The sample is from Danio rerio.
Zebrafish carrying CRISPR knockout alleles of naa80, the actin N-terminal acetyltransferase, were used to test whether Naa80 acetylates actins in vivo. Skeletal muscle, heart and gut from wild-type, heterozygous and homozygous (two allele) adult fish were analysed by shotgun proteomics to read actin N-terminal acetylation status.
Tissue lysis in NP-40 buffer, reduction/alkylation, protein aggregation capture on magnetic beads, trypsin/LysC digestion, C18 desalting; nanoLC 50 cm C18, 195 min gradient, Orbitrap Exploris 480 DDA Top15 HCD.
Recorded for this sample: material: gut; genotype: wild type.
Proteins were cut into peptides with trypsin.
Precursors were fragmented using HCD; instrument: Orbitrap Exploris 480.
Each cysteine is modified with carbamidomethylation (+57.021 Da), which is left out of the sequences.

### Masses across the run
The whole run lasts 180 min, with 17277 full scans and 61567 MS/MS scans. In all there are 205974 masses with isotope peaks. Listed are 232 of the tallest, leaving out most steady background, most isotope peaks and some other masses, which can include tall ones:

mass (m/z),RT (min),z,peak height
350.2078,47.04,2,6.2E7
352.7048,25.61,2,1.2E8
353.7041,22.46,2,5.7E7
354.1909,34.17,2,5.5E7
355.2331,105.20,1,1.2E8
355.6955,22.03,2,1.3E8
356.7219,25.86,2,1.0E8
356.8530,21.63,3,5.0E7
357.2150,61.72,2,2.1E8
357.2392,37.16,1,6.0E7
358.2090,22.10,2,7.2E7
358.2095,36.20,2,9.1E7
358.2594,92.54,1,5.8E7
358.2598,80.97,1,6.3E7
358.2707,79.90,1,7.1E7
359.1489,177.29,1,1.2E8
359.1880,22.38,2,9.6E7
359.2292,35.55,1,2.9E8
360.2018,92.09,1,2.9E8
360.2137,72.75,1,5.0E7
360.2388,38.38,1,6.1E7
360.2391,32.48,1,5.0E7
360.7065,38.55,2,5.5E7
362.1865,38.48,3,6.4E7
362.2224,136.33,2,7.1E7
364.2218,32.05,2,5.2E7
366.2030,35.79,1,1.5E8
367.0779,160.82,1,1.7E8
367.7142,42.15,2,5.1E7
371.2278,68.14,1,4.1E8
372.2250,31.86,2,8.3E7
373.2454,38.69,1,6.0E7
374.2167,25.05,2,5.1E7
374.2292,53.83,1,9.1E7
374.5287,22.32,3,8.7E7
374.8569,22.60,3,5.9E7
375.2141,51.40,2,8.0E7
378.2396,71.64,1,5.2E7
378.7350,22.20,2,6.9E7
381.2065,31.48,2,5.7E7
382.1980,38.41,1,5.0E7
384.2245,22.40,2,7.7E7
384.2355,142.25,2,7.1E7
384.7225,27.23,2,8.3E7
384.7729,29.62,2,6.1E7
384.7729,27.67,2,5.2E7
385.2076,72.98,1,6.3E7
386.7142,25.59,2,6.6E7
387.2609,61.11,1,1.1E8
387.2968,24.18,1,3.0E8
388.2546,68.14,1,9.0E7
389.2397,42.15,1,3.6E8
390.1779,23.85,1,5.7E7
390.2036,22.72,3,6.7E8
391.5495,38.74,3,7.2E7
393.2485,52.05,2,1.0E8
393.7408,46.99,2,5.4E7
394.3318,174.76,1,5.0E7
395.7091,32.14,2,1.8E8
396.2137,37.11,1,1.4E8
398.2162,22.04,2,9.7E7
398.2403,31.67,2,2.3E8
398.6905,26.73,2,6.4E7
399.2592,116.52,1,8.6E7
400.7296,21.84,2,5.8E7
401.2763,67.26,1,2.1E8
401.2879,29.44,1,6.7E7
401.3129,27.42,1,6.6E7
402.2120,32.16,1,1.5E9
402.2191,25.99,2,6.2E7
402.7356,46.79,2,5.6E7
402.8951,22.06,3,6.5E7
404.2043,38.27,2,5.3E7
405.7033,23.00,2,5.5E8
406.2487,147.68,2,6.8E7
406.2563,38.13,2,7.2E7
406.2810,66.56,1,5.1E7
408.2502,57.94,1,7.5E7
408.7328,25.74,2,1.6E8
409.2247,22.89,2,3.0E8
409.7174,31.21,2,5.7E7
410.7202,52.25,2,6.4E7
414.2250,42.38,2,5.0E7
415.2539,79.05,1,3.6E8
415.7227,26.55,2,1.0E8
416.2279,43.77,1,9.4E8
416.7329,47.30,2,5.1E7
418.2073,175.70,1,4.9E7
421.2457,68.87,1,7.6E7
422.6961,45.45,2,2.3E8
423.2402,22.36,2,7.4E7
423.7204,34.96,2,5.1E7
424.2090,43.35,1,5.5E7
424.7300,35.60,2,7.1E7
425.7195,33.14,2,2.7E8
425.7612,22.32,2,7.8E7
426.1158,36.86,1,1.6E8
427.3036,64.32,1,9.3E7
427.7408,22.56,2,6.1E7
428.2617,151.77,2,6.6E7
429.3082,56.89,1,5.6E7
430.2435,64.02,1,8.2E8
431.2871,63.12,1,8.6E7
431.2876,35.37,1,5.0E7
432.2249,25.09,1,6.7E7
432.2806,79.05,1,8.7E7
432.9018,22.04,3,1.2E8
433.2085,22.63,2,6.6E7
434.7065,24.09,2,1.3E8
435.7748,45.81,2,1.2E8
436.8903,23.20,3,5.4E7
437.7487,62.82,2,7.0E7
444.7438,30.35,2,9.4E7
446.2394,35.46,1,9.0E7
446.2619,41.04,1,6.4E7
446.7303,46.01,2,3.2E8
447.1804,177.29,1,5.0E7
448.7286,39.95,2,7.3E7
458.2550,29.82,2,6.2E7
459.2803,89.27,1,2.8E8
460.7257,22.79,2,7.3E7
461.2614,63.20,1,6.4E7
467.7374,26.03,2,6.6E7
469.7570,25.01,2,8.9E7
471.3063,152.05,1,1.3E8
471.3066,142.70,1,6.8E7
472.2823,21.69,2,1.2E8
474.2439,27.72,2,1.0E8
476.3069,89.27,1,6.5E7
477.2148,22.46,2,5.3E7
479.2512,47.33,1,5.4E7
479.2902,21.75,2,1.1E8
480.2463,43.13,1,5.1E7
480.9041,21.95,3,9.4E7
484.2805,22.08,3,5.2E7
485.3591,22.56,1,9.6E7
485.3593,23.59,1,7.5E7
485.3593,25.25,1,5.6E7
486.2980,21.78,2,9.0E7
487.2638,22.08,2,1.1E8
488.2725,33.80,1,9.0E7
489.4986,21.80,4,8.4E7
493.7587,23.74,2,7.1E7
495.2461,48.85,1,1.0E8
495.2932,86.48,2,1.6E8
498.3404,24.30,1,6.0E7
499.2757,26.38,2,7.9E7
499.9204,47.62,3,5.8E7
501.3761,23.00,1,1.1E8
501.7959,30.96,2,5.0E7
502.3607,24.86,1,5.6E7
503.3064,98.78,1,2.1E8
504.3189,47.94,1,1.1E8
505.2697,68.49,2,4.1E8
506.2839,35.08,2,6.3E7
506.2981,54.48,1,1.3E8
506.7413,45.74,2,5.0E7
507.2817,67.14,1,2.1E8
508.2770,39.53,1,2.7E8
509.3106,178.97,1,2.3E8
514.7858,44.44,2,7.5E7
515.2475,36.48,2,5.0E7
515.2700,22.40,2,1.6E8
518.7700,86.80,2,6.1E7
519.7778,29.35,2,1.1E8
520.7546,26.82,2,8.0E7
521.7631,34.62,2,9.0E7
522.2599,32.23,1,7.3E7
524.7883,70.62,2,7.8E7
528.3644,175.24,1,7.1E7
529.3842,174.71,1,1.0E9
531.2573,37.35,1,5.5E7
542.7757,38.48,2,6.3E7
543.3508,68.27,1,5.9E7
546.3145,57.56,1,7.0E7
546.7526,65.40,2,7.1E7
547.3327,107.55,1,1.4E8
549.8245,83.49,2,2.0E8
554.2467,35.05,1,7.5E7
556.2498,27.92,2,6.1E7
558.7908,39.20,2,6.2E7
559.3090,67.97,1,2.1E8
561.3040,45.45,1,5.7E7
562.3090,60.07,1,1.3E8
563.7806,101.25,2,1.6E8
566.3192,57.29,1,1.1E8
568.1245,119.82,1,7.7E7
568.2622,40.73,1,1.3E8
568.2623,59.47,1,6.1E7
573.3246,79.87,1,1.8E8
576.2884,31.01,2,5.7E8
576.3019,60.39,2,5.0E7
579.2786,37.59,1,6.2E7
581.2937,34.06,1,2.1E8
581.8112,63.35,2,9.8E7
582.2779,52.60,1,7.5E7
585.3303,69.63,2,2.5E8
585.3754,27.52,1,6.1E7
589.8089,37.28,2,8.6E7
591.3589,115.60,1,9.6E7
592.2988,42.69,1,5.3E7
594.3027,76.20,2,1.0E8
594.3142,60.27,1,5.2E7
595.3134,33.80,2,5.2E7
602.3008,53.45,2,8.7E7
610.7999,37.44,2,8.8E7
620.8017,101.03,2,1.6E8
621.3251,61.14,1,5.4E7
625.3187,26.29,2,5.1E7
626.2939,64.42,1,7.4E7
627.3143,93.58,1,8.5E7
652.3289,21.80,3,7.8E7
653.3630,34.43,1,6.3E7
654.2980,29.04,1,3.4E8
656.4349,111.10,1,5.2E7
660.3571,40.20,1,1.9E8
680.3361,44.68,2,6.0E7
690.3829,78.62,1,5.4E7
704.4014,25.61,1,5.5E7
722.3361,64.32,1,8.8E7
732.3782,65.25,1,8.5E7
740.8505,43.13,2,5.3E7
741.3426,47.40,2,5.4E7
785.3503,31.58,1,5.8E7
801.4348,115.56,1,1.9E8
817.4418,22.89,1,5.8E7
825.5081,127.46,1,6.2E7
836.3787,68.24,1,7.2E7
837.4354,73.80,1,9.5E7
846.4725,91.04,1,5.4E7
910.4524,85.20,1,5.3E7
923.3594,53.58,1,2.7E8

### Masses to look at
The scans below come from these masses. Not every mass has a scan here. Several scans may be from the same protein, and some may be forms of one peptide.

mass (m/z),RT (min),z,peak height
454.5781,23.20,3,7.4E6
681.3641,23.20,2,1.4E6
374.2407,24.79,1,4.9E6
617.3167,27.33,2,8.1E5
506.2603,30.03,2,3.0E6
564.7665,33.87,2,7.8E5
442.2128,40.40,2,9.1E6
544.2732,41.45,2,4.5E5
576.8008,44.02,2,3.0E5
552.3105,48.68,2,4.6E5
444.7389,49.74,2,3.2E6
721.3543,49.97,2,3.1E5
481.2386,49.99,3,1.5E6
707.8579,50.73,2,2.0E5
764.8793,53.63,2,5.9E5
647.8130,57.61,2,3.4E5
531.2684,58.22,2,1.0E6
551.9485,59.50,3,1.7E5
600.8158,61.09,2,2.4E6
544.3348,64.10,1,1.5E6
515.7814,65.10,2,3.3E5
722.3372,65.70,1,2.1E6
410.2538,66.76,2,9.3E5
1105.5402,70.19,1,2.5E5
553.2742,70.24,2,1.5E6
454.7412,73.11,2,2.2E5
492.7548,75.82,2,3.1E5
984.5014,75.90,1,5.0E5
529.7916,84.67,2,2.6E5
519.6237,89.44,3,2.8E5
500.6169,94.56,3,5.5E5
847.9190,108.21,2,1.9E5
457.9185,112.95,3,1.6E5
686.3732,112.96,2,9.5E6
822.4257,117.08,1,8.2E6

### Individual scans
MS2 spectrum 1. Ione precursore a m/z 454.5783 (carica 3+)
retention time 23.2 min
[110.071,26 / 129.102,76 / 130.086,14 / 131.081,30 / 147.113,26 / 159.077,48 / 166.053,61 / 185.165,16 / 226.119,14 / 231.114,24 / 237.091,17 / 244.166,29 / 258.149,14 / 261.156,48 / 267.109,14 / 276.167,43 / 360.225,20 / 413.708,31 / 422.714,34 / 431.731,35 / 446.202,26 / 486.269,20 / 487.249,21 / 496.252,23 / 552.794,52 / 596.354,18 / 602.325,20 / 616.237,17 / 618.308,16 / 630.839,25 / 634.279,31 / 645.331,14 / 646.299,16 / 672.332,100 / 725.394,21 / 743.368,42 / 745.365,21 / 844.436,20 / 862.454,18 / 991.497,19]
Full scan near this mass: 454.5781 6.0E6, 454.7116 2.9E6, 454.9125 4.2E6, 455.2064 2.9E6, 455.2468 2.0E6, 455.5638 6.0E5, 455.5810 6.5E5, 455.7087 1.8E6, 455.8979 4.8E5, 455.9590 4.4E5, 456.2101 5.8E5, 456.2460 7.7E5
Identified fragments: 147.113 is y1; 261.156 is y2; 131.081 is y2 2+; 360.225 is y3; 596.354 is y5; 725.394 is y6; 862.454 is y7; 431.731 is y7 2+; 991.497 is y8; 496.252 is y8 2+; 552.794 is y9 2+; 602.325 is y10 2+; 630.839 is y11 2+; 159.077 is b2; 258.149 is b3; 129.102 is y1-H2O; 130.086 is y1-NH3; 844.436 is y7-H2O; 487.249 is y8-H2O 2+; 267.109 is internal-EH; 110.071 is immonium H
Candidate sequences:
1. TGVIEHEHVVNK (very strong)

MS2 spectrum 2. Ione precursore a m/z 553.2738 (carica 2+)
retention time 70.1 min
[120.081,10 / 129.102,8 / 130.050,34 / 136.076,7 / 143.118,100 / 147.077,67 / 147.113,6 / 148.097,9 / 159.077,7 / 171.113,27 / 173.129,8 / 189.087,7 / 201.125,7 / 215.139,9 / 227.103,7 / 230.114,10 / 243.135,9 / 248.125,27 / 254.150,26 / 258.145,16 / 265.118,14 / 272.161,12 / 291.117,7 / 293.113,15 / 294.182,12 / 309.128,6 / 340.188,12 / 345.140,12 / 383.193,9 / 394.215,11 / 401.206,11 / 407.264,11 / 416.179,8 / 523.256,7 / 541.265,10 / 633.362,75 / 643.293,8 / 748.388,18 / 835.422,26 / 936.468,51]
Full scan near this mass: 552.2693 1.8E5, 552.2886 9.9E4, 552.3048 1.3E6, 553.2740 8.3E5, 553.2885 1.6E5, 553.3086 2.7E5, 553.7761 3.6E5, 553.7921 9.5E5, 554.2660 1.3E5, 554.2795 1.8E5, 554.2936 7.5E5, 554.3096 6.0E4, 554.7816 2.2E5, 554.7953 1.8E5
Identified fragments: 147.077 is y1; 248.125 is y2; 159.077 is b2; 272.161 is b3; 401.206 is b4; 130.050 is y1-NH3; 230.114 is y2-H2O; 345.140 is y3-H2O; 416.179 is y4-H2O; 254.150 is b3-H2O; 383.193 is b4-H2O; 541.265 is b6-H2O
Candidate sequences:
1. ASLEGTLADTQ (very strong)

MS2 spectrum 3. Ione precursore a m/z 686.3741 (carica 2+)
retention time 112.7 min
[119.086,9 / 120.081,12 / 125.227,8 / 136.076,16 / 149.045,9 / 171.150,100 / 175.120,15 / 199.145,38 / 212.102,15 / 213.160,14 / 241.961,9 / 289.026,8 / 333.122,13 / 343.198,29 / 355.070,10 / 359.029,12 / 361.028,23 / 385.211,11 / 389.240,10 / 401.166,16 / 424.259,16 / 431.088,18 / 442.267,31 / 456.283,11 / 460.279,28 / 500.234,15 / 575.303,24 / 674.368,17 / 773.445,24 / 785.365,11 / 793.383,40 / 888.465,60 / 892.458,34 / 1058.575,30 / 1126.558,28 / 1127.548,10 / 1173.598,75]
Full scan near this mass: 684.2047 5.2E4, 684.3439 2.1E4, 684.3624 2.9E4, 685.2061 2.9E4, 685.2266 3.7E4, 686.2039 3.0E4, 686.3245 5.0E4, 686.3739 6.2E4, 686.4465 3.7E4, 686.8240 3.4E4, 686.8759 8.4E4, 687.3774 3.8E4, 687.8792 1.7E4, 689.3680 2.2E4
Identified fragments: 389.240 is y3; 460.279 is y4; 575.303 is y5; 674.368 is y6; 773.445 is y7; 888.465 is y8; 1058.575 is y10; 1173.598 is y11; 199.145 is b2; 442.267 is y4-H2O; 171.150 is a2; 385.211 is internal-VDGL; 401.166 is internal-DGLD
Candidate sequences:
1. VVDGLDVVDAIEK (very strong)

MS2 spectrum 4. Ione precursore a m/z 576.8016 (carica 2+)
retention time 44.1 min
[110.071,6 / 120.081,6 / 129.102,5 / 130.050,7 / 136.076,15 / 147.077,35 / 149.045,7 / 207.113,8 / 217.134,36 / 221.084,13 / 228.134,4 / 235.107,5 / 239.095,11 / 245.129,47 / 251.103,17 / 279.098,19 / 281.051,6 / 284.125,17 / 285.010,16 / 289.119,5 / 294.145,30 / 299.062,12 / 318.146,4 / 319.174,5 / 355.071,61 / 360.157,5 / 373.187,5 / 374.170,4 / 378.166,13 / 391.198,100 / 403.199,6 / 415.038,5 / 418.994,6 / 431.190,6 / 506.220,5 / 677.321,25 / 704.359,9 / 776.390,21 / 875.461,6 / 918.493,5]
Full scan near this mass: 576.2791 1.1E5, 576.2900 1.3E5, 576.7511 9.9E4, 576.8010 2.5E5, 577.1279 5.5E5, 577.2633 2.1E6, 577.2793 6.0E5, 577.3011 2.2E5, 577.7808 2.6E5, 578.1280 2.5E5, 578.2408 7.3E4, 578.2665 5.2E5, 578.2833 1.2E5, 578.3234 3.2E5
Identified fragments: 704.359 is y6; 918.493 is y8; 235.107 is b2; 129.102 is y1-H2O; 318.146 is b3-H2O; 207.113 is a2; 136.076 is immonium Y
Candidate sequences:
1. YATISDLQNK (weak)

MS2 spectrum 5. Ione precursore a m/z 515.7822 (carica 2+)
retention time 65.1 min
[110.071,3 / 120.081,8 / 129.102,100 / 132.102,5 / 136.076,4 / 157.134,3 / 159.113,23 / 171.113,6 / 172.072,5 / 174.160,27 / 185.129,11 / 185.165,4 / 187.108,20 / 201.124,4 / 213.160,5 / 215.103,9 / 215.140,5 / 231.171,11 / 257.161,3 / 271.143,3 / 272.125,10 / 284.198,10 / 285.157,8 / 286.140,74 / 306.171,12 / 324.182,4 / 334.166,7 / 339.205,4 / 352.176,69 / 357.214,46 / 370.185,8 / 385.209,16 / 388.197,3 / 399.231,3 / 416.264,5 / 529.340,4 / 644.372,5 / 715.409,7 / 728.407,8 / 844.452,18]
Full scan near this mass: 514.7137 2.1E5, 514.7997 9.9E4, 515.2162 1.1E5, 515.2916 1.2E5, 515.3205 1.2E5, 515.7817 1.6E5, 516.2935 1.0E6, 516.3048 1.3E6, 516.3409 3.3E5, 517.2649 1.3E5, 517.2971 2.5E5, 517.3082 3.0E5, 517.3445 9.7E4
Identified fragments: 416.264 is y4; 529.340 is y5; 644.372 is y6; 715.409 is y7; 844.452 is y8; 187.108 is b2; 399.231 is y4-NH3; 159.113 is a2
Candidate sequences:
1. SVEADIAGLR (strong)

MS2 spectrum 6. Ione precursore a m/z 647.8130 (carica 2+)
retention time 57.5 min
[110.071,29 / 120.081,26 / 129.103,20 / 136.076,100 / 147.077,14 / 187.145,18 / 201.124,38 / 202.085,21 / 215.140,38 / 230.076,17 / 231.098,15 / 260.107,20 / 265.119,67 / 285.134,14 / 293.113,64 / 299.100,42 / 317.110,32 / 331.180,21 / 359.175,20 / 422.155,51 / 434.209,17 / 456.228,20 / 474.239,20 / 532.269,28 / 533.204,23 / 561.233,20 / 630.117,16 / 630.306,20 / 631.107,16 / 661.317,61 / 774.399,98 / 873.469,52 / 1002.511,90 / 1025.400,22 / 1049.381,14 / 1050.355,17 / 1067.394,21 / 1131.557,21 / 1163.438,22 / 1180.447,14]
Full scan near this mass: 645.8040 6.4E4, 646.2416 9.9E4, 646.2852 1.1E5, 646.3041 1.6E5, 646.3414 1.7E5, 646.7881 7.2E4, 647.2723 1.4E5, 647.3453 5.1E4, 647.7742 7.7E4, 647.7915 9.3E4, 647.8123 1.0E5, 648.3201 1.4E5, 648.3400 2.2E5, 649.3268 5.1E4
Identified fragments: 532.269 is y4; 661.317 is y5; 774.399 is y6; 873.469 is y7; 1002.511 is y8; 1131.557 is y9; 293.113 is b2; 422.155 is b3; 265.119 is a2; 136.076 is immonium Y
Candidate sequences:
1. YEEVIEVEER (very strong)

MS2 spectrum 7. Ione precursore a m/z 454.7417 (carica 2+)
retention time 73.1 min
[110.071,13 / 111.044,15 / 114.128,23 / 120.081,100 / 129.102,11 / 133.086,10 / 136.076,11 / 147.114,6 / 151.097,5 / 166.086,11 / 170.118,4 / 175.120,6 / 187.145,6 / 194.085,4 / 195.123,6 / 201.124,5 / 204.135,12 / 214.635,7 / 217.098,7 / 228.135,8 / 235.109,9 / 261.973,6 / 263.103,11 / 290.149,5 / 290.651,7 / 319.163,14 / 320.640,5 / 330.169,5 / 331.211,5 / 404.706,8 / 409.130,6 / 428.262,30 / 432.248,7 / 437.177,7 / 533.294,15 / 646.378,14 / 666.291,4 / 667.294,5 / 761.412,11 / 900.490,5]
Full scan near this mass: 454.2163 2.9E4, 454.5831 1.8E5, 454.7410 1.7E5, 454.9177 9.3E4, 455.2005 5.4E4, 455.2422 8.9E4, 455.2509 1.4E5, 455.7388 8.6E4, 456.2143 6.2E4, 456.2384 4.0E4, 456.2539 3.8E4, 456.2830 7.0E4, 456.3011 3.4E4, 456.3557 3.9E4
Identified fragments: 147.114 is y1; 204.135 is y2; 319.163 is y3; 432.248 is y4; 533.294 is y5; 646.378 is y6; 761.412 is y7; 263.103 is b2; 129.102 is y1-H2O; 235.109 is a2; 330.169 is internal-DIT; 120.081 is immonium F
Candidate sequences:
1. FDITIDGK (very strong)

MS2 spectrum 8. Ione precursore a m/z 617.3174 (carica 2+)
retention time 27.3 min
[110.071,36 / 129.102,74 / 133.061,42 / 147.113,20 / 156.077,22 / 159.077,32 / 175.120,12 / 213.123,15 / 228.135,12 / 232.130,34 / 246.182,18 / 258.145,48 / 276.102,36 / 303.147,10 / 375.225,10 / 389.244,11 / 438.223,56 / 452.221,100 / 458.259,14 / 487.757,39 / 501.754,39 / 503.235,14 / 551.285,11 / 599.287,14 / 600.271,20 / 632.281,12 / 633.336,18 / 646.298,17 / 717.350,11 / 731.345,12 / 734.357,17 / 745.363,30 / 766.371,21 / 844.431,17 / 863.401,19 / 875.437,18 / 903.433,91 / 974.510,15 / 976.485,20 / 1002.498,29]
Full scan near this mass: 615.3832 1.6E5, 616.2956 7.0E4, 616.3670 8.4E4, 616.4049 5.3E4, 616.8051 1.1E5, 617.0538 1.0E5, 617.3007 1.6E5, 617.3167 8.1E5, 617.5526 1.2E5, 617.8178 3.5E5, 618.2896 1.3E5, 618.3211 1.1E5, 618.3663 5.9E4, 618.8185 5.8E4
Relative to scan 1, the neutral mass is about 128.09 Da lighter. Recurring here: that scan's b2 and b3. Shifted by that mass: scan 1's y2 to 133.061 (y1 here), y3 to 232.130 (y2 here), y7 to 734.357 (y6 here), y8 to 863.401 (y7 here).
Identified fragments: 133.061 is y1; 232.130 is y2; 734.357 is y6; 863.401 is y7; 976.485 is y8; 159.077 is b2; 258.145 is b3; 766.371 is b7; 903.433 is b8; 452.221 is b8 2+; 1002.498 is b9; 501.754 is b9 2+; 551.285 is b10 2+; 875.437 is a8; 974.510 is a9; 503.235 is internal-HEHV; 110.071 is immonium H
Candidate sequences:
1. TGVIEHEHVVN (very strong)

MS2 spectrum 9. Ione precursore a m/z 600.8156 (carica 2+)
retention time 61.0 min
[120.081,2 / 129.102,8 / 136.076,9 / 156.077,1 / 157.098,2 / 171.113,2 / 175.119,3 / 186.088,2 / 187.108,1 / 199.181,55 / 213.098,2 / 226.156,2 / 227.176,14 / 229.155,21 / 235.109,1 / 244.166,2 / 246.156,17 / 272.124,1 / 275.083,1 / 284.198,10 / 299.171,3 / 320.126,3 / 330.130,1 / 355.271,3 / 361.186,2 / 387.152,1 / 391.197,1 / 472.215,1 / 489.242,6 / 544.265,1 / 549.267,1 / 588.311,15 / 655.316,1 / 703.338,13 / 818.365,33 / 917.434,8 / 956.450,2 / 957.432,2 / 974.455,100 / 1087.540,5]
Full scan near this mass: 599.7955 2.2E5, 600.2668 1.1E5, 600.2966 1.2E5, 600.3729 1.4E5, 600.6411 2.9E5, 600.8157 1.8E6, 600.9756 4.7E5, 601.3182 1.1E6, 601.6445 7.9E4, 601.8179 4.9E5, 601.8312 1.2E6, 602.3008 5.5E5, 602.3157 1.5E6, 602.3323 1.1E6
Identified fragments: 175.119 is y1; 246.156 is y2; 361.186 is y3; 489.242 is y4; 588.311 is y5; 703.338 is y6; 818.365 is y7; 917.434 is y8; 974.455 is y9; 1087.540 is y10; 227.176 is b2; 284.198 is b3; 472.215 is y4-NH3; 956.450 is y9-H2O; 957.432 is y9-NH3; 199.181 is a2; 129.102 is internal-GV-CO; 157.098 is internal-GV; 171.113 is internal-IG; 272.124 is internal-GVD; 330.130 is internal-VDD; 387.152 is internal-GVDD
Candidate sequences:
1. LIGVDDVQDAR (very strong)

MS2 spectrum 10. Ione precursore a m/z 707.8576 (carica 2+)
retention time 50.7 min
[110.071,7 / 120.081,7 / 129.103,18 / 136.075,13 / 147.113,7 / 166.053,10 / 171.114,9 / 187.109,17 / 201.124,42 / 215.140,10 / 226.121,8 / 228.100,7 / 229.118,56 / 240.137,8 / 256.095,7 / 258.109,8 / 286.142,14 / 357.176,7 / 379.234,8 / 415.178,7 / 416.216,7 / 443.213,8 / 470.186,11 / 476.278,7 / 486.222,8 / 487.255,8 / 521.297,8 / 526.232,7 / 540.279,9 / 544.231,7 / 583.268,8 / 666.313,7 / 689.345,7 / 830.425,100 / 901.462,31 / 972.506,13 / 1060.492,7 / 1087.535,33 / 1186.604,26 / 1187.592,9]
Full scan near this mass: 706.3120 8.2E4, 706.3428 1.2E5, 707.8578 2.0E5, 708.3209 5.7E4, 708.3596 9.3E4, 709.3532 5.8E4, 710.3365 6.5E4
Identified fragments: 147.113 is y1; 476.278 is y4; 830.425 is y7; 901.462 is y8; 972.506 is y9; 1087.535 is y10; 1186.604 is y11; 229.118 is b2; 443.213 is b4; 129.103 is y1-H2O; 201.124 is a2; 215.140 is internal-LT; 226.121 is internal-PQ; 240.137 is internal-AAP; 258.109 is internal-QE; 286.142 is internal-VDA; 357.176 is internal-VDAA; 486.222 is internal-QEDL
Candidate sequences:
1. VEVDAAPQEDLTK (very strong)

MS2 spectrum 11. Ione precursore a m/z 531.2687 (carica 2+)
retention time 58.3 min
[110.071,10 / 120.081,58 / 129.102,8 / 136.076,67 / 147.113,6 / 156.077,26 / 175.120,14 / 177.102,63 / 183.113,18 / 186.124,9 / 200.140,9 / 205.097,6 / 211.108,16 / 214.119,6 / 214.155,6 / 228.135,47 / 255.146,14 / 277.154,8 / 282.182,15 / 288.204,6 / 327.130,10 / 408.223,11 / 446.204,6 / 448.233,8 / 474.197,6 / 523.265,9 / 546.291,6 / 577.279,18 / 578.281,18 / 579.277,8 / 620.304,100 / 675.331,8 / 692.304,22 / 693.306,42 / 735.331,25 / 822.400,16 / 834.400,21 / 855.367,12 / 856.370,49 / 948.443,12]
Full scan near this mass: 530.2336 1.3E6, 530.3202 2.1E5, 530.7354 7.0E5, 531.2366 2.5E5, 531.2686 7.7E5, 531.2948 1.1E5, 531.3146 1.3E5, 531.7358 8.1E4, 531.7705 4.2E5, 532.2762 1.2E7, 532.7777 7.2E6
Identified fragments: 147.113 is y1; 408.223 is y3; 620.304 is y5; 735.331 is y6; 834.400 is y7; 948.443 is y8; 228.135 is b2; 129.102 is y1-H2O; 277.154 is y2-NH3; 211.108 is b2-NH3; 200.140 is a2; 327.130 is internal-PDN; 474.197 is internal-PDNF; 120.081 is immonium F
Candidate sequences:
1. LNVDPDNFK (very strong)

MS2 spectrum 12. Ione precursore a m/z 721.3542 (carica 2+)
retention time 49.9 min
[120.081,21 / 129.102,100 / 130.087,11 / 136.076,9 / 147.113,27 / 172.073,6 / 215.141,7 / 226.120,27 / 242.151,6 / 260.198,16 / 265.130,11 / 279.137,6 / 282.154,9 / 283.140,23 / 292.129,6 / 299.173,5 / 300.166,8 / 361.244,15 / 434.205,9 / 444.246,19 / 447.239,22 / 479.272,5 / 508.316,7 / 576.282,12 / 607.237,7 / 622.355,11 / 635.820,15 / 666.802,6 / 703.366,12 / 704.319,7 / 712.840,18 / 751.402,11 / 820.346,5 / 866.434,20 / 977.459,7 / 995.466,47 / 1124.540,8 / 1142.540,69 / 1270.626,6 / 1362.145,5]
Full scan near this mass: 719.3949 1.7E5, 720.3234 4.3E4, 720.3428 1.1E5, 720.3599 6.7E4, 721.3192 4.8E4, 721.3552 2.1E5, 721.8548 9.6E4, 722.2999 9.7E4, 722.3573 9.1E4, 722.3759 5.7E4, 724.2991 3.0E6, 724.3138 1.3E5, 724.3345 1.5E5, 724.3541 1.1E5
Identified fragments: 147.113 is y1; 260.198 is y2; 361.244 is y3; 508.316 is y4; 622.355 is y5; 751.402 is y6; 866.434 is y7; 995.466 is y8; 1142.540 is y9; 1270.626 is y10; 635.820 is y10 2+; 172.073 is b2; 300.166 is b3; 447.239 is b4; 576.282 is b5; 820.346 is b7; 129.102 is y1-H2O; 130.087 is y1-NH3; 977.459 is y8-H2O; 1124.540 is y9-H2O; 282.154 is b3-H2O; 283.140 is b3-NH3; 712.840 is p-NH3 2+; 215.141 is internal-TL; 120.081 is immonium F
Candidate sequences:
1. GNKFEDENFTLK (very strong)

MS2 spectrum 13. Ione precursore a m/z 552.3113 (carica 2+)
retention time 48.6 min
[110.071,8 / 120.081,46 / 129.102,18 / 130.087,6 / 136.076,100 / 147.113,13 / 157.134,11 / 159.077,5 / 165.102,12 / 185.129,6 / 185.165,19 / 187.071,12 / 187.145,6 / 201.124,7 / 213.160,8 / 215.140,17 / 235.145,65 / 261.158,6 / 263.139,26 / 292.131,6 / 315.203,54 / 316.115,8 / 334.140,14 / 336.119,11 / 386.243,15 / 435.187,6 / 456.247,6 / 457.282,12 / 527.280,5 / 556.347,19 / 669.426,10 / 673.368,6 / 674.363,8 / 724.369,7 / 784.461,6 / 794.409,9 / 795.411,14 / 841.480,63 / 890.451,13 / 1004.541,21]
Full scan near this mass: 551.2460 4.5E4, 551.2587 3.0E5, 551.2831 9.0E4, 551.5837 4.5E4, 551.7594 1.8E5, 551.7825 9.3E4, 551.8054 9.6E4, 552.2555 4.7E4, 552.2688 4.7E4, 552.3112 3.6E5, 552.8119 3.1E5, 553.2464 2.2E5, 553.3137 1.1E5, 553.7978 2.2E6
Identified fragments: 147.113 is y1; 315.203 is y3; 386.243 is y4; 457.282 is y5; 556.347 is y6; 669.426 is y7; 784.461 is y8; 841.480 is y9; 1004.541 is y10; 263.139 is b2; 435.187 is b4; 129.102 is y1-H2O; 130.087 is y1-NH3; 201.124 is y2-NH3; 235.145 is a2; 185.165 is internal-IV-CO; 213.160 is internal-IV; 336.119 is internal-YGD; 136.076 is immonium Y
Candidate sequences:
1. VYGDIVAAPAK (very strong)

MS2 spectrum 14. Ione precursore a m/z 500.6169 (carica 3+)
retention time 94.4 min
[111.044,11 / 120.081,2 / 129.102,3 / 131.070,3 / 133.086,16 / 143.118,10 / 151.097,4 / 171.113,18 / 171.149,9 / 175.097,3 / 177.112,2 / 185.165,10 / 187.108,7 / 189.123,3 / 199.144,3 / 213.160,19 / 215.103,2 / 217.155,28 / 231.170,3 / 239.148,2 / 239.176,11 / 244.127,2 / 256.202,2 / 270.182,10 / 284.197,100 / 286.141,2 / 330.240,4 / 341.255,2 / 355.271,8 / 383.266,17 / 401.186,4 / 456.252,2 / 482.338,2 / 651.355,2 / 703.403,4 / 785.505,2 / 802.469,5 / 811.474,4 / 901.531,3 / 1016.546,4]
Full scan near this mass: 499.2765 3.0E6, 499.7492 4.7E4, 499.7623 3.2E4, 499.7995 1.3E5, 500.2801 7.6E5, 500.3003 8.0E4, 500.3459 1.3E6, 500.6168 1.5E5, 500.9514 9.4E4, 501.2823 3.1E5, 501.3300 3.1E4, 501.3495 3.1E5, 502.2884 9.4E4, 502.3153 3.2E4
Against scan 3, the neutral mass is about 128.10 Da heavier. The peaks in common include that scan's b2. Moved by the same mass: scan 3's y5 to 703.403 (y6 here), y6 to 802.469 (y7 here), y7 to 901.531 (y8 here), y8 to 1016.546 (y9 here).
Identified fragments: 703.403 is y6; 802.469 is y7; 901.531 is y8; 1016.546 is y9; 651.355 is y12 2+; 199.144 is b2; 129.102 is y1-H2O; 171.149 is a2
Candidate sequences:
1. VVDGLDVVDAIEKK (strong)

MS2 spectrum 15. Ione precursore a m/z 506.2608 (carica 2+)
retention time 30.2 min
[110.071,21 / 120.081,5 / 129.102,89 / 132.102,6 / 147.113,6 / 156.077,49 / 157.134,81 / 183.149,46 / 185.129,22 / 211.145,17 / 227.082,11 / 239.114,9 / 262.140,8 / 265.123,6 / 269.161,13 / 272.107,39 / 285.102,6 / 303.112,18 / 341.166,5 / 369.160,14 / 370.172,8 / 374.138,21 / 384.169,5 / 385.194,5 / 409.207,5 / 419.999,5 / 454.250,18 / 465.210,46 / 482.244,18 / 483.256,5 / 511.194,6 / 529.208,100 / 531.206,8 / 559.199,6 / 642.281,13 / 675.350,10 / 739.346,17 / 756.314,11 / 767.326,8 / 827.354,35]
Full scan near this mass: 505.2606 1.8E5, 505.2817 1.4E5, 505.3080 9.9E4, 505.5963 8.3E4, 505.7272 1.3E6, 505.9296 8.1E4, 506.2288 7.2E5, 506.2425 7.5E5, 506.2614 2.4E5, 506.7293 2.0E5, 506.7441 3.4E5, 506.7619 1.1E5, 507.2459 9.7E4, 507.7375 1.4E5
Identified fragments: 132.102 is y1; 385.194 is y6 2+; 767.326 is b6; 384.169 is b6 2+; 110.071 is immonium H
Candidate sequences:
1. KNHEEELL (weak)

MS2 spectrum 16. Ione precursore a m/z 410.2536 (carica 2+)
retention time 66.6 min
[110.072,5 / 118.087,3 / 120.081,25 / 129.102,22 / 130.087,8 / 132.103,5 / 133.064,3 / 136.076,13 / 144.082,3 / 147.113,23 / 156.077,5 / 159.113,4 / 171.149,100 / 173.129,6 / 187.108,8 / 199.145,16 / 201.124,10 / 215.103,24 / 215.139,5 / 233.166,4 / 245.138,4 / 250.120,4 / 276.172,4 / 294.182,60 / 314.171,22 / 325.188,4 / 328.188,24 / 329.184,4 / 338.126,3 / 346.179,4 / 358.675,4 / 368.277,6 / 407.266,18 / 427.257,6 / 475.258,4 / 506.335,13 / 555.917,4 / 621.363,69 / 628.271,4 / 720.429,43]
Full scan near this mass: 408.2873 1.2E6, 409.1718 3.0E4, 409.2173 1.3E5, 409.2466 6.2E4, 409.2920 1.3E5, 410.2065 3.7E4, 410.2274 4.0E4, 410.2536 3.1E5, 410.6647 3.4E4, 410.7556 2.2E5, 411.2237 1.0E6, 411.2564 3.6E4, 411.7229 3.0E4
Identified fragments: 147.113 is y1; 294.182 is y2; 407.266 is y3; 506.335 is y4; 621.363 is y5; 720.429 is y6; 199.145 is b2; 314.171 is b3; 129.102 is y1-H2O; 130.087 is y1-NH3; 276.172 is y2-H2O; 171.149 is a2; 187.108 is internal-VD-CO; 215.103 is internal-VD; 328.188 is internal-DVI; 427.257 is internal-VDVI; 475.258 is internal-DVIF; 120.081 is immonium F
Candidate sequences:
1. VVDVIFK (very strong)

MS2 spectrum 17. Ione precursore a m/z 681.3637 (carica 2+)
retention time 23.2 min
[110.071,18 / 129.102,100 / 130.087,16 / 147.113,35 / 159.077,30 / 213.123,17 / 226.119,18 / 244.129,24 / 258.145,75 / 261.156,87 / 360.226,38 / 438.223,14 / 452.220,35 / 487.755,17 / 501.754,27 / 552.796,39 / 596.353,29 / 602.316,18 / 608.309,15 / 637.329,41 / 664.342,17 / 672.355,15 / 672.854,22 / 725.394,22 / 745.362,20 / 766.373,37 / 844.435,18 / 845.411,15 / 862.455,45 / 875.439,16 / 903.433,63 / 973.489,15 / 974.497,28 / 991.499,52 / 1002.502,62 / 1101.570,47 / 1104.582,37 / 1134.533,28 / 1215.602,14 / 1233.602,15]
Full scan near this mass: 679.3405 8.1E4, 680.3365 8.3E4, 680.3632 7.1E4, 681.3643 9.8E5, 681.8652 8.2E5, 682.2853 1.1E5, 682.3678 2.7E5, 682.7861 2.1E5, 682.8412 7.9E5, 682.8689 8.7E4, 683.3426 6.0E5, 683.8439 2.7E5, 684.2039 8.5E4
Same neutral mass as scan 1, in a different charge state and at about the same time. Recurring here: that scan's y1, y2, y3, y5, y6, y7, y8 and y9 2+.
Identified fragments: 147.113 is y1; 261.156 is y2; 360.226 is y3; 596.353 is y5; 725.394 is y6; 862.455 is y7; 991.499 is y8; 1104.582 is y9; 552.796 is y9 2+; 159.077 is b2; 258.145 is b3; 637.329 is b6; 766.373 is b7; 903.433 is b8; 452.220 is b8 2+; 1002.502 is b9; 501.754 is b9 2+; 1101.570 is b10; 1215.602 is b11; 608.309 is b11 2+; 129.102 is y1-H2O; 130.087 is y1-NH3; 244.129 is y2-NH3; 973.489 is y8-H2O; 875.439 is a8; 672.355 is p-H2O 2+; 672.854 is p-NH3 2+; 110.071 is immonium H
Candidate sequences:
1. TGVIEHEHVVNK (very strong)

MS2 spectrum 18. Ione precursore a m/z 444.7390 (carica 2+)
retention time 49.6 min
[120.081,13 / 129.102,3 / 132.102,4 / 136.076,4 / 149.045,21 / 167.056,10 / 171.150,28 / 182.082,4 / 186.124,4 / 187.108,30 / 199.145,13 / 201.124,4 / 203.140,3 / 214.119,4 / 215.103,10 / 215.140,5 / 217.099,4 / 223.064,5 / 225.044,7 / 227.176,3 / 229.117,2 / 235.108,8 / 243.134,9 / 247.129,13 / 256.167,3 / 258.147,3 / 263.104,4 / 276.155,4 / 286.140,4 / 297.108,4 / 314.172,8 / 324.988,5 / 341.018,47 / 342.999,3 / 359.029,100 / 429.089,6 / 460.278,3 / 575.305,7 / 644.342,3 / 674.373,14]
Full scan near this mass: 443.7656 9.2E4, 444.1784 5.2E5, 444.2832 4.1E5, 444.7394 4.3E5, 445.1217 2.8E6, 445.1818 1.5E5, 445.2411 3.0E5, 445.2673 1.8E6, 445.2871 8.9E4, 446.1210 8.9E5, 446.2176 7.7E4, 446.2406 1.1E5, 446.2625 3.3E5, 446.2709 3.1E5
Compared with scan 3, this peptide measures about 483.27 Da lighter. Shared peaks include scan 3's y4, y5 and y6.
Identified fragments: 276.155 is y2; 460.278 is y4; 575.305 is y5; 674.373 is y6; 215.103 is b2; 314.172 is b3; 129.102 is y1-H2O; 258.147 is y2-H2O; 187.108 is a2
Candidate sequences:
1. DVVDAIEK (moderate)

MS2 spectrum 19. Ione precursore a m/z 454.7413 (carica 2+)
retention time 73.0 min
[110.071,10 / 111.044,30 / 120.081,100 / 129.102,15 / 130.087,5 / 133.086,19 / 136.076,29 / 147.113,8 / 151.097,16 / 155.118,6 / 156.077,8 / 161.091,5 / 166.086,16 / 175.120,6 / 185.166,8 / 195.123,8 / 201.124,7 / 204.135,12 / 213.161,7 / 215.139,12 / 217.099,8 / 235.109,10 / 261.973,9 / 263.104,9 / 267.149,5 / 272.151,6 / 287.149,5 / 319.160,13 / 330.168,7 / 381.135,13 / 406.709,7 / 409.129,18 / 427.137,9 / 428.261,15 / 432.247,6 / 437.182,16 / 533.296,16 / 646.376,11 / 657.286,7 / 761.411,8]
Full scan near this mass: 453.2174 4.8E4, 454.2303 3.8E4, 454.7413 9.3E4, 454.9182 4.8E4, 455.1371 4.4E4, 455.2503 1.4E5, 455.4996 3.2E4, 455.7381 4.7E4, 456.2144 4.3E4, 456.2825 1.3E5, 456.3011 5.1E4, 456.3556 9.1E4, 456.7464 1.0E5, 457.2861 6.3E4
The same precursor as scan 7 and at about the same time. Recurring here: that scan's b2, y1, y2, y3, y4, y5, y6 and y7.
Identified fragments: 147.113 is y1; 204.135 is y2; 319.160 is y3; 432.247 is y4; 533.296 is y5; 267.149 is y5 2+; 646.376 is y6; 761.411 is y7; 263.104 is b2; 129.102 is y1-H2O; 130.087 is y1-NH3; 235.109 is a2; 330.168 is internal-DIT; 120.081 is immonium F
Candidate sequences:
1. FDITIDGK (very strong)

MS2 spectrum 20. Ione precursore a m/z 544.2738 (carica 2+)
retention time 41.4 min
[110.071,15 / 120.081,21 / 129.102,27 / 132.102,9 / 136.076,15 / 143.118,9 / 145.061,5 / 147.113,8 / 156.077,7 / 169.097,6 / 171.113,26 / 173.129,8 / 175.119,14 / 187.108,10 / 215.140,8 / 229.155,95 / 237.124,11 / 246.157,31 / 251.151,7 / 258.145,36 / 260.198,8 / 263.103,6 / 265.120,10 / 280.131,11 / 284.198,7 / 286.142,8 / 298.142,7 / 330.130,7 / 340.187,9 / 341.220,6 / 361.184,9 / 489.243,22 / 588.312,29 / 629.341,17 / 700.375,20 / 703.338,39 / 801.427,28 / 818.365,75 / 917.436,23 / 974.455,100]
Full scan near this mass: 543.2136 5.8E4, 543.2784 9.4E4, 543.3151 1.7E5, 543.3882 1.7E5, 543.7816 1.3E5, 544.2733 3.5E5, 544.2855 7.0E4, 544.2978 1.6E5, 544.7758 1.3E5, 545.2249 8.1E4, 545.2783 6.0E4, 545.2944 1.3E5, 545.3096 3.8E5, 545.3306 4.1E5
Against scan 9, this peptide measures about 113.08 Da lighter. Recurring here: scan 9's y2, y3, y4, y5, y6, y7, y8 and y9. Shifted by that mass: scan 9's b3 to 171.113 (b2 here).
Identified fragments: 175.119 is y1; 246.157 is y2; 361.184 is y3; 489.243 is y4; 588.312 is y5; 703.338 is y6; 818.365 is y7; 917.436 is y8; 974.455 is y9; 171.113 is b2; 143.118 is a2; 330.130 is internal-VDD
Candidate sequences:
1. IGVDDVQDAR (very strong)

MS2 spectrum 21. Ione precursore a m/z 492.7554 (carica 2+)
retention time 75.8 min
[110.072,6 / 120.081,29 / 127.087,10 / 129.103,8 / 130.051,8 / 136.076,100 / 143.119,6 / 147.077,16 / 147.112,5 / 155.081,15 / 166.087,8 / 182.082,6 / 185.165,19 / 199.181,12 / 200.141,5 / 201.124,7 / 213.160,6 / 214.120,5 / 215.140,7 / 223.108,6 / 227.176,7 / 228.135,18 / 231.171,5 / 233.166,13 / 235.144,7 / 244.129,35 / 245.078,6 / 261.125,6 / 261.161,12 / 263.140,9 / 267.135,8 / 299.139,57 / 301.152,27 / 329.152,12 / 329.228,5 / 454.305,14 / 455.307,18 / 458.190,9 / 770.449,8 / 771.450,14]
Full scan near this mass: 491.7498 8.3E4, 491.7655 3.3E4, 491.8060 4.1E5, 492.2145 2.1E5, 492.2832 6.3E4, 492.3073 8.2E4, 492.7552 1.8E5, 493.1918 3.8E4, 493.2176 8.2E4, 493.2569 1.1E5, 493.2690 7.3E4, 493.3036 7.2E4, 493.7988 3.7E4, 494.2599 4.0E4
Identified fragments: 147.077 is y1; 244.129 is y2; 301.152 is y3; 228.135 is b2; 130.051 is y1-NH3; 200.141 is a2
Candidate sequences:
1. INVDEIGPQ (very strong)

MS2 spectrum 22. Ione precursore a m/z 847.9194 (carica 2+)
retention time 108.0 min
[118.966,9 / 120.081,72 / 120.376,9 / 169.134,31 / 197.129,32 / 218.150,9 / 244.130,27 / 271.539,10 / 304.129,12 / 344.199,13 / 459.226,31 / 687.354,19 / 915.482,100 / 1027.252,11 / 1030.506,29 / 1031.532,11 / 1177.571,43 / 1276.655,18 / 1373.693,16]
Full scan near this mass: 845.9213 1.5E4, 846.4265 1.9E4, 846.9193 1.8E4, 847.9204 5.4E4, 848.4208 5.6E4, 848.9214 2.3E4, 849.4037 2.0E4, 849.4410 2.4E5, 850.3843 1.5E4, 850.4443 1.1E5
Identified fragments: 218.150 is y2; 915.482 is y9; 1030.506 is y10; 1177.571 is y11; 1276.655 is y12; 1373.693 is y13; 687.354 is y13 2+; 304.129 is b3-H2O; 169.134 is internal-PV-CO; 197.129 is internal-PV; 344.199 is internal-FPV; 459.226 is internal-PVFD; 120.081 is immonium F
Candidate sequences:
1. SSFPVFDPATGEEIAK (strong)

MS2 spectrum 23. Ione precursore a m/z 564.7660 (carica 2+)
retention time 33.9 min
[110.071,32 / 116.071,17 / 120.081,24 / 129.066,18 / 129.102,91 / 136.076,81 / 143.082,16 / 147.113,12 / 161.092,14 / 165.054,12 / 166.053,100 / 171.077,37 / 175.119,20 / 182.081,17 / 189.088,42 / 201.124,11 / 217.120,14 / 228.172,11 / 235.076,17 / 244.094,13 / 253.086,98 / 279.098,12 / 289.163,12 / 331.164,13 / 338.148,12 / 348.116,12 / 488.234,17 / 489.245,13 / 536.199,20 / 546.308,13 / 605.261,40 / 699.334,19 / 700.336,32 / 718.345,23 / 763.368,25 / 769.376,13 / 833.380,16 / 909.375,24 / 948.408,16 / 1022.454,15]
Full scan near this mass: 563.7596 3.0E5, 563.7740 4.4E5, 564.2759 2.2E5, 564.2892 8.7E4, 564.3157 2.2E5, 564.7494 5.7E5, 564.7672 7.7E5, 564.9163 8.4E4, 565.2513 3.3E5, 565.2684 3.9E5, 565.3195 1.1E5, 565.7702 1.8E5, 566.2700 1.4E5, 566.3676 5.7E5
Identified fragments: 166.053 is y1; 253.086 is y2; 228.172 is b2; 763.368 is b6; 189.088 is y2-CH4SO; 235.076 is y2-H2O; 536.199 is internal-YENE; 136.076 is immonium Y
Candidate sequences:
1. VKYENELSM(+15.99) (very strong)

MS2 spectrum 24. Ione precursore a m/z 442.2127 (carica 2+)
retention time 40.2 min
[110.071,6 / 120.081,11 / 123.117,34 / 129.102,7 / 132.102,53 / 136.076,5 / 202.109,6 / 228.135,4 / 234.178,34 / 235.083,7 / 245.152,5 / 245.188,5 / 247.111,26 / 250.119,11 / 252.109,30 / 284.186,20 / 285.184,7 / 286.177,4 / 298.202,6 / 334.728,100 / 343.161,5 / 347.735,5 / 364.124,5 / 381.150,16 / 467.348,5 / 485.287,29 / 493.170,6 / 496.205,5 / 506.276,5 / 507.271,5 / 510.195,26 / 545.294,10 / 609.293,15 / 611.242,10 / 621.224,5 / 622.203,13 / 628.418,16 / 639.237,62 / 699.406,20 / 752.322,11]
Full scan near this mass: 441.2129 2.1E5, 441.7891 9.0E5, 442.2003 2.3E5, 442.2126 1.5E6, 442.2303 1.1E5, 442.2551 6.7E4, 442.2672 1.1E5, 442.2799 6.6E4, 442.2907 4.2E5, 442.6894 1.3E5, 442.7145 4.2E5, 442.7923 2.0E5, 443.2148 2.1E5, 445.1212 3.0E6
Identified fragments: 132.102 is y1; 245.188 is y2; 252.109 is b2; 381.150 is b3; 510.195 is b4; 639.237 is b5; 752.322 is b6; 235.083 is b2-NH3; 364.124 is b3-NH3; 493.170 is b4-NH3; 621.224 is b5-H2O; 611.242 is a5; 110.071 is immonium H
Candidate sequences:
1. NHEEELL (very strong)

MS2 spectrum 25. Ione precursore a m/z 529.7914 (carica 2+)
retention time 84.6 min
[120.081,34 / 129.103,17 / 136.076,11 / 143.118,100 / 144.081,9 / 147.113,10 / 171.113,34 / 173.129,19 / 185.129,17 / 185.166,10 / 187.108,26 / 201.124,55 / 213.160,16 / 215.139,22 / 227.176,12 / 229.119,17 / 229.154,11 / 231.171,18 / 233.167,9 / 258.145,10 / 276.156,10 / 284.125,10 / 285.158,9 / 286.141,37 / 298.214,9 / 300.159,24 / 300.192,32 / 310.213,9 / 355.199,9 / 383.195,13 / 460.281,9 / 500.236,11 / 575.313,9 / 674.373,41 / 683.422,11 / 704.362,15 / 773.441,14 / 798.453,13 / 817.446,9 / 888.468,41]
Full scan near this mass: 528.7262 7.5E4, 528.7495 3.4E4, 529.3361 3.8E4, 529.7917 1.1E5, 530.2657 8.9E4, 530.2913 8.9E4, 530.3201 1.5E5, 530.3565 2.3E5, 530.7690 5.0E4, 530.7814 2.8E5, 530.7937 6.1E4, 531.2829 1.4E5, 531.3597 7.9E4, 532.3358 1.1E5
Relative to scan 3, this peptide measures about 313.17 Da lighter. Recurring here: scan 3's y4, y6, y7 and y8.
Identified fragments: 147.113 is y1; 276.156 is y2; 460.281 is y4; 674.373 is y6; 773.441 is y7; 888.468 is y8; 171.113 is b2; 286.141 is b3; 129.103 is y1-H2O; 143.118 is a2; 258.145 is a3
Candidate sequences:
1. GLDVVDAIEK (very strong)

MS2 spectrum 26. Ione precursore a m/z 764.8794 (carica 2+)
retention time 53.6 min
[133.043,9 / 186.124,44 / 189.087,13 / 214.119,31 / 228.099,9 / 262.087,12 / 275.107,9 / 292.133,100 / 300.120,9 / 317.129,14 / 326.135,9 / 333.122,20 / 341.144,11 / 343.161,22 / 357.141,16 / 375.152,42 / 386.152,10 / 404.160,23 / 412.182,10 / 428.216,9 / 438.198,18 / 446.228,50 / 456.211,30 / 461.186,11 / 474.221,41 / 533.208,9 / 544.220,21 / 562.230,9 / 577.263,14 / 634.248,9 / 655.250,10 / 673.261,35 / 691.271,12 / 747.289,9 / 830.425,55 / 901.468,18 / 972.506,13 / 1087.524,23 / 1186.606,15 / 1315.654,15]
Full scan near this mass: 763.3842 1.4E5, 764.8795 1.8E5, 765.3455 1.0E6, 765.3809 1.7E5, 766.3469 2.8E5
Against scan 10, this peptide measures about 114.04 Da heavier. The peaks in common include that scan's y7, y8, y9, y10 and y11. Shifted by that mass: that scan's b2 to 343.161 (b3 here).
Identified fragments: 830.425 is y7; 901.468 is y8; 972.506 is y9; 1087.524 is y10; 1186.606 is y11; 1315.654 is y12; 214.119 is b2; 343.161 is b3; 326.135 is b3-NH3; 186.124 is a2
Candidate sequences:
1. NVEVDAAPQEDLTK (strong)

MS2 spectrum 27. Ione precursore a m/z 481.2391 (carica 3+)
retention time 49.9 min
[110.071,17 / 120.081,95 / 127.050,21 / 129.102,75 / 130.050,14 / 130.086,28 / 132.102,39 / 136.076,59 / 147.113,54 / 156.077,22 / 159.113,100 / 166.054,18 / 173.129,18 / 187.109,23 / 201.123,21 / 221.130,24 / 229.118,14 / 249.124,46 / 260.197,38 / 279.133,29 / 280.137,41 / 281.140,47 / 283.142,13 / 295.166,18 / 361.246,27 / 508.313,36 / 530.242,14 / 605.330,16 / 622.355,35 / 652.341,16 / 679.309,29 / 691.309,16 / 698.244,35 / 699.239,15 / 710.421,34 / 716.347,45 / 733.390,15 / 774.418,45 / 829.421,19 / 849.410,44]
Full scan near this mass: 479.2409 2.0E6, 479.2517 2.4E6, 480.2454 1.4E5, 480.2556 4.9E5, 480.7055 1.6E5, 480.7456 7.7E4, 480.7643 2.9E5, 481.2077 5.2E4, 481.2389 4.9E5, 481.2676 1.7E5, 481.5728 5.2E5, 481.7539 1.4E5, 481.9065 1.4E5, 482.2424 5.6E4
Same neutral mass as scan 12, at another charge and at about the same time. Recurring here: that scan's y1, y2, y3, y4 and y5.
Identified fragments: 147.113 is y1; 260.197 is y2; 361.246 is y3; 508.313 is y4; 622.355 is y5; 691.309 is b6; 129.102 is y1-H2O; 130.086 is y1-NH3; 605.330 is y5-NH3; 733.390 is y6-H2O; 283.142 is b3-NH3; 120.081 is immonium F
Candidate sequences:
1. GNKFEDENFTLK (very strong)

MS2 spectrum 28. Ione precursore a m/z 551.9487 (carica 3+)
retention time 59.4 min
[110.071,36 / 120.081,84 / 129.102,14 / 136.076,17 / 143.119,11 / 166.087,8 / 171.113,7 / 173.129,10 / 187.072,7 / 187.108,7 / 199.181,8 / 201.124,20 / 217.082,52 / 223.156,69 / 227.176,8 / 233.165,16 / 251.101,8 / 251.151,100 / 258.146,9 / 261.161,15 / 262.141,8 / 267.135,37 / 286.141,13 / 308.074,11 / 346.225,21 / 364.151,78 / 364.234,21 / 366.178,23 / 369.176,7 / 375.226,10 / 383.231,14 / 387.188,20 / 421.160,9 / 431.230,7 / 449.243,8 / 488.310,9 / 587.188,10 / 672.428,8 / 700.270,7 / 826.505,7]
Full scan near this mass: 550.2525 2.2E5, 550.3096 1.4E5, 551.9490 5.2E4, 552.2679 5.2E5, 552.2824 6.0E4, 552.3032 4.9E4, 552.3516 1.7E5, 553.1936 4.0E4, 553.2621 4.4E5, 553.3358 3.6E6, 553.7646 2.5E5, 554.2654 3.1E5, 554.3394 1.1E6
Identified fragments: 262.141 is y2; 375.226 is y3; 488.310 is y4; 672.428 is y6; 826.505 is y8; 587.188 is b5; 700.270 is b6; 129.102 is y1-H2O; 110.071 is immonium H
Candidate sequences:
1. SCDHSIQGPAIIIDK (strong)

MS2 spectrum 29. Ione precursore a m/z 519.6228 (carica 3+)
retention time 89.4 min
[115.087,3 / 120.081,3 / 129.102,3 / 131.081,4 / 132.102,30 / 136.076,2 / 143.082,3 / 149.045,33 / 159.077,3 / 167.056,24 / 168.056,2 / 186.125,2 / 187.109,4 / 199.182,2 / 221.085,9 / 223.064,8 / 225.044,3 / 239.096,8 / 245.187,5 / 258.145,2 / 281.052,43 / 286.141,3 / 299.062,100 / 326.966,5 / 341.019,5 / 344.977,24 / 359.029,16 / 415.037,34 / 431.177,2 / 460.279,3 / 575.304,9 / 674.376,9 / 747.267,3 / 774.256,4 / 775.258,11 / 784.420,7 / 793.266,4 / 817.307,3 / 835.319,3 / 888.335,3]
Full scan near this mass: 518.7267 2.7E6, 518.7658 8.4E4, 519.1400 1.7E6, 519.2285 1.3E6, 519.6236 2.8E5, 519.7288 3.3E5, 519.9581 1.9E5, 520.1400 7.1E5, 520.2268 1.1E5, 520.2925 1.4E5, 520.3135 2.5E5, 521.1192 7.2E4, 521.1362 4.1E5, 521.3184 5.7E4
Compared with scan 3, this peptide measures about 185.11 Da heavier. Recurring here: scan 3's y4, y5 and y6.
Identified fragments: 460.279 is y4; 575.304 is y5; 674.376 is y6; 186.125 is b2; 784.420 is b8; 129.102 is y1-H2O; 258.145 is y2-H2O
Candidate sequences:
1. GKVVDGLDVVDAIEK (strong)

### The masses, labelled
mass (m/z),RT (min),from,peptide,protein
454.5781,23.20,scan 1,TGVIEHEHVVNK,dab2
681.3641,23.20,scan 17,TGVIEHEHVVNK,dab2
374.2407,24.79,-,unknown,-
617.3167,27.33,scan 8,TGVIEHEHVVN,dab2
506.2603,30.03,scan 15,KNHEEELL (only a guess),"krt91 (or a close relative), if the peptide is right"
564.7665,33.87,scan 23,VKYENELSM(+15.99),krt91 (or a close relative)
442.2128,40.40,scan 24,NHEEELL,krt91 (or a close relative)
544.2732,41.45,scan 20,IGVDDVQDAR,dab2
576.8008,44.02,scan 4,YATISDLQNK (only a guess),"krt91 (or a close relative), if the peptide is right"
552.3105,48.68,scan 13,VYGDIVAAPAK,aldh5a1
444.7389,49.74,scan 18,DVVDAIEK (uncertain),"ppiab, if the peptide is right"
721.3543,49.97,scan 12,GNKFEDENFTLK,ppiab
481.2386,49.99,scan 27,GNKFEDENFTLK,ppiab
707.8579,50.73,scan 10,VEVDAAPQEDLTK,krt91 (or a close relative)
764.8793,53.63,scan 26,NVEVDAAPQEDLTK,a variant or close relative of krt91
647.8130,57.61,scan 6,YEEVIEVEER,oplah
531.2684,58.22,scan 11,LNVDPDNFK,hbba2 (or a close relative)
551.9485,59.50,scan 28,SCDHSIQGPAIIIDK,oplah
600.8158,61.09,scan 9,LIGVDDVQDAR,dab2
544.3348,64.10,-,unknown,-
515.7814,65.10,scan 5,SVEADIAGLR,krt91 (or a close relative)
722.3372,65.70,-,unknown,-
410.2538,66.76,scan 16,VVDVIFK,oplah
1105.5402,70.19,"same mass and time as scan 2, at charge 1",ASLEGTLADTQ,krt91 (or a close relative)
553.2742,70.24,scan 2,ASLEGTLADTQ,krt91 (or a close relative)
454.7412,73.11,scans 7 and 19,FDITIDGK,ppiab
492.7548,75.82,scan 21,INVDEIGPQ,hbba2 (or a close relative)
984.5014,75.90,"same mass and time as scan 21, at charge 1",INVDEIGPQ,hbba2 (or a close relative)
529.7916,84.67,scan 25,GLDVVDAIEK,ppiab
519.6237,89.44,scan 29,GKVVDGLDVVDAIEK,ppiab
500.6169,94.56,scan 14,VVDGLDVVDAIEKK,ppiab
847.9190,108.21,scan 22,SSFPVFDPATGEEIAK,aldh5a1
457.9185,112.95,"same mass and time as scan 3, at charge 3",VVDGLDVVDAIEK,ppiab
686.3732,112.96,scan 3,VVDGLDVVDAIEK,ppiab
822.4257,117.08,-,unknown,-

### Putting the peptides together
- Scans 1, 8, 9, 17 and 20: 4 peptides of Disabled homolog 2 isoform X1 (dab2, A0AC58JI86). These scans cover residues 68-78 and 123-134 of its 797 residues.
- Scans 2, 5, 10, 23, 24 and 26: 6 peptides of Keratin 91 (krt91, Q6DHB6) or of its close relatives. Scans 4 and 15 may belong here too.
- Scans 3, 7, 12, 14, 19, 25, 27 and 29: 6 peptides of Peptidyl-prolyl cis-trans isomerase (ppiab, Q6PC53). These scans cover residues 8-15, 80-91 and 130-145 of its 164 residues. Scan 18 may belong here too.
- Scans 6, 16 and 28: 3 peptides of 5-oxoprolinase (oplah, E7F6Z6). These scans cover residues 130-139, 695-709 and 1098-1104 of its 1291 residues.
- Scans 11 and 21: 2 peptides of Hemoglobin, beta adult 2 (hbba2, Q6ZM12). These scans cover residues 19-27 and 97-105 of its 147 residues.
- Scans 13 and 22: 2 peptides of Succinate-semialdehyde dehydrogenase (aldh5a1, A0A0R4IIB7). These scans cover residues 62-77 and 162-172 of its 522 residues.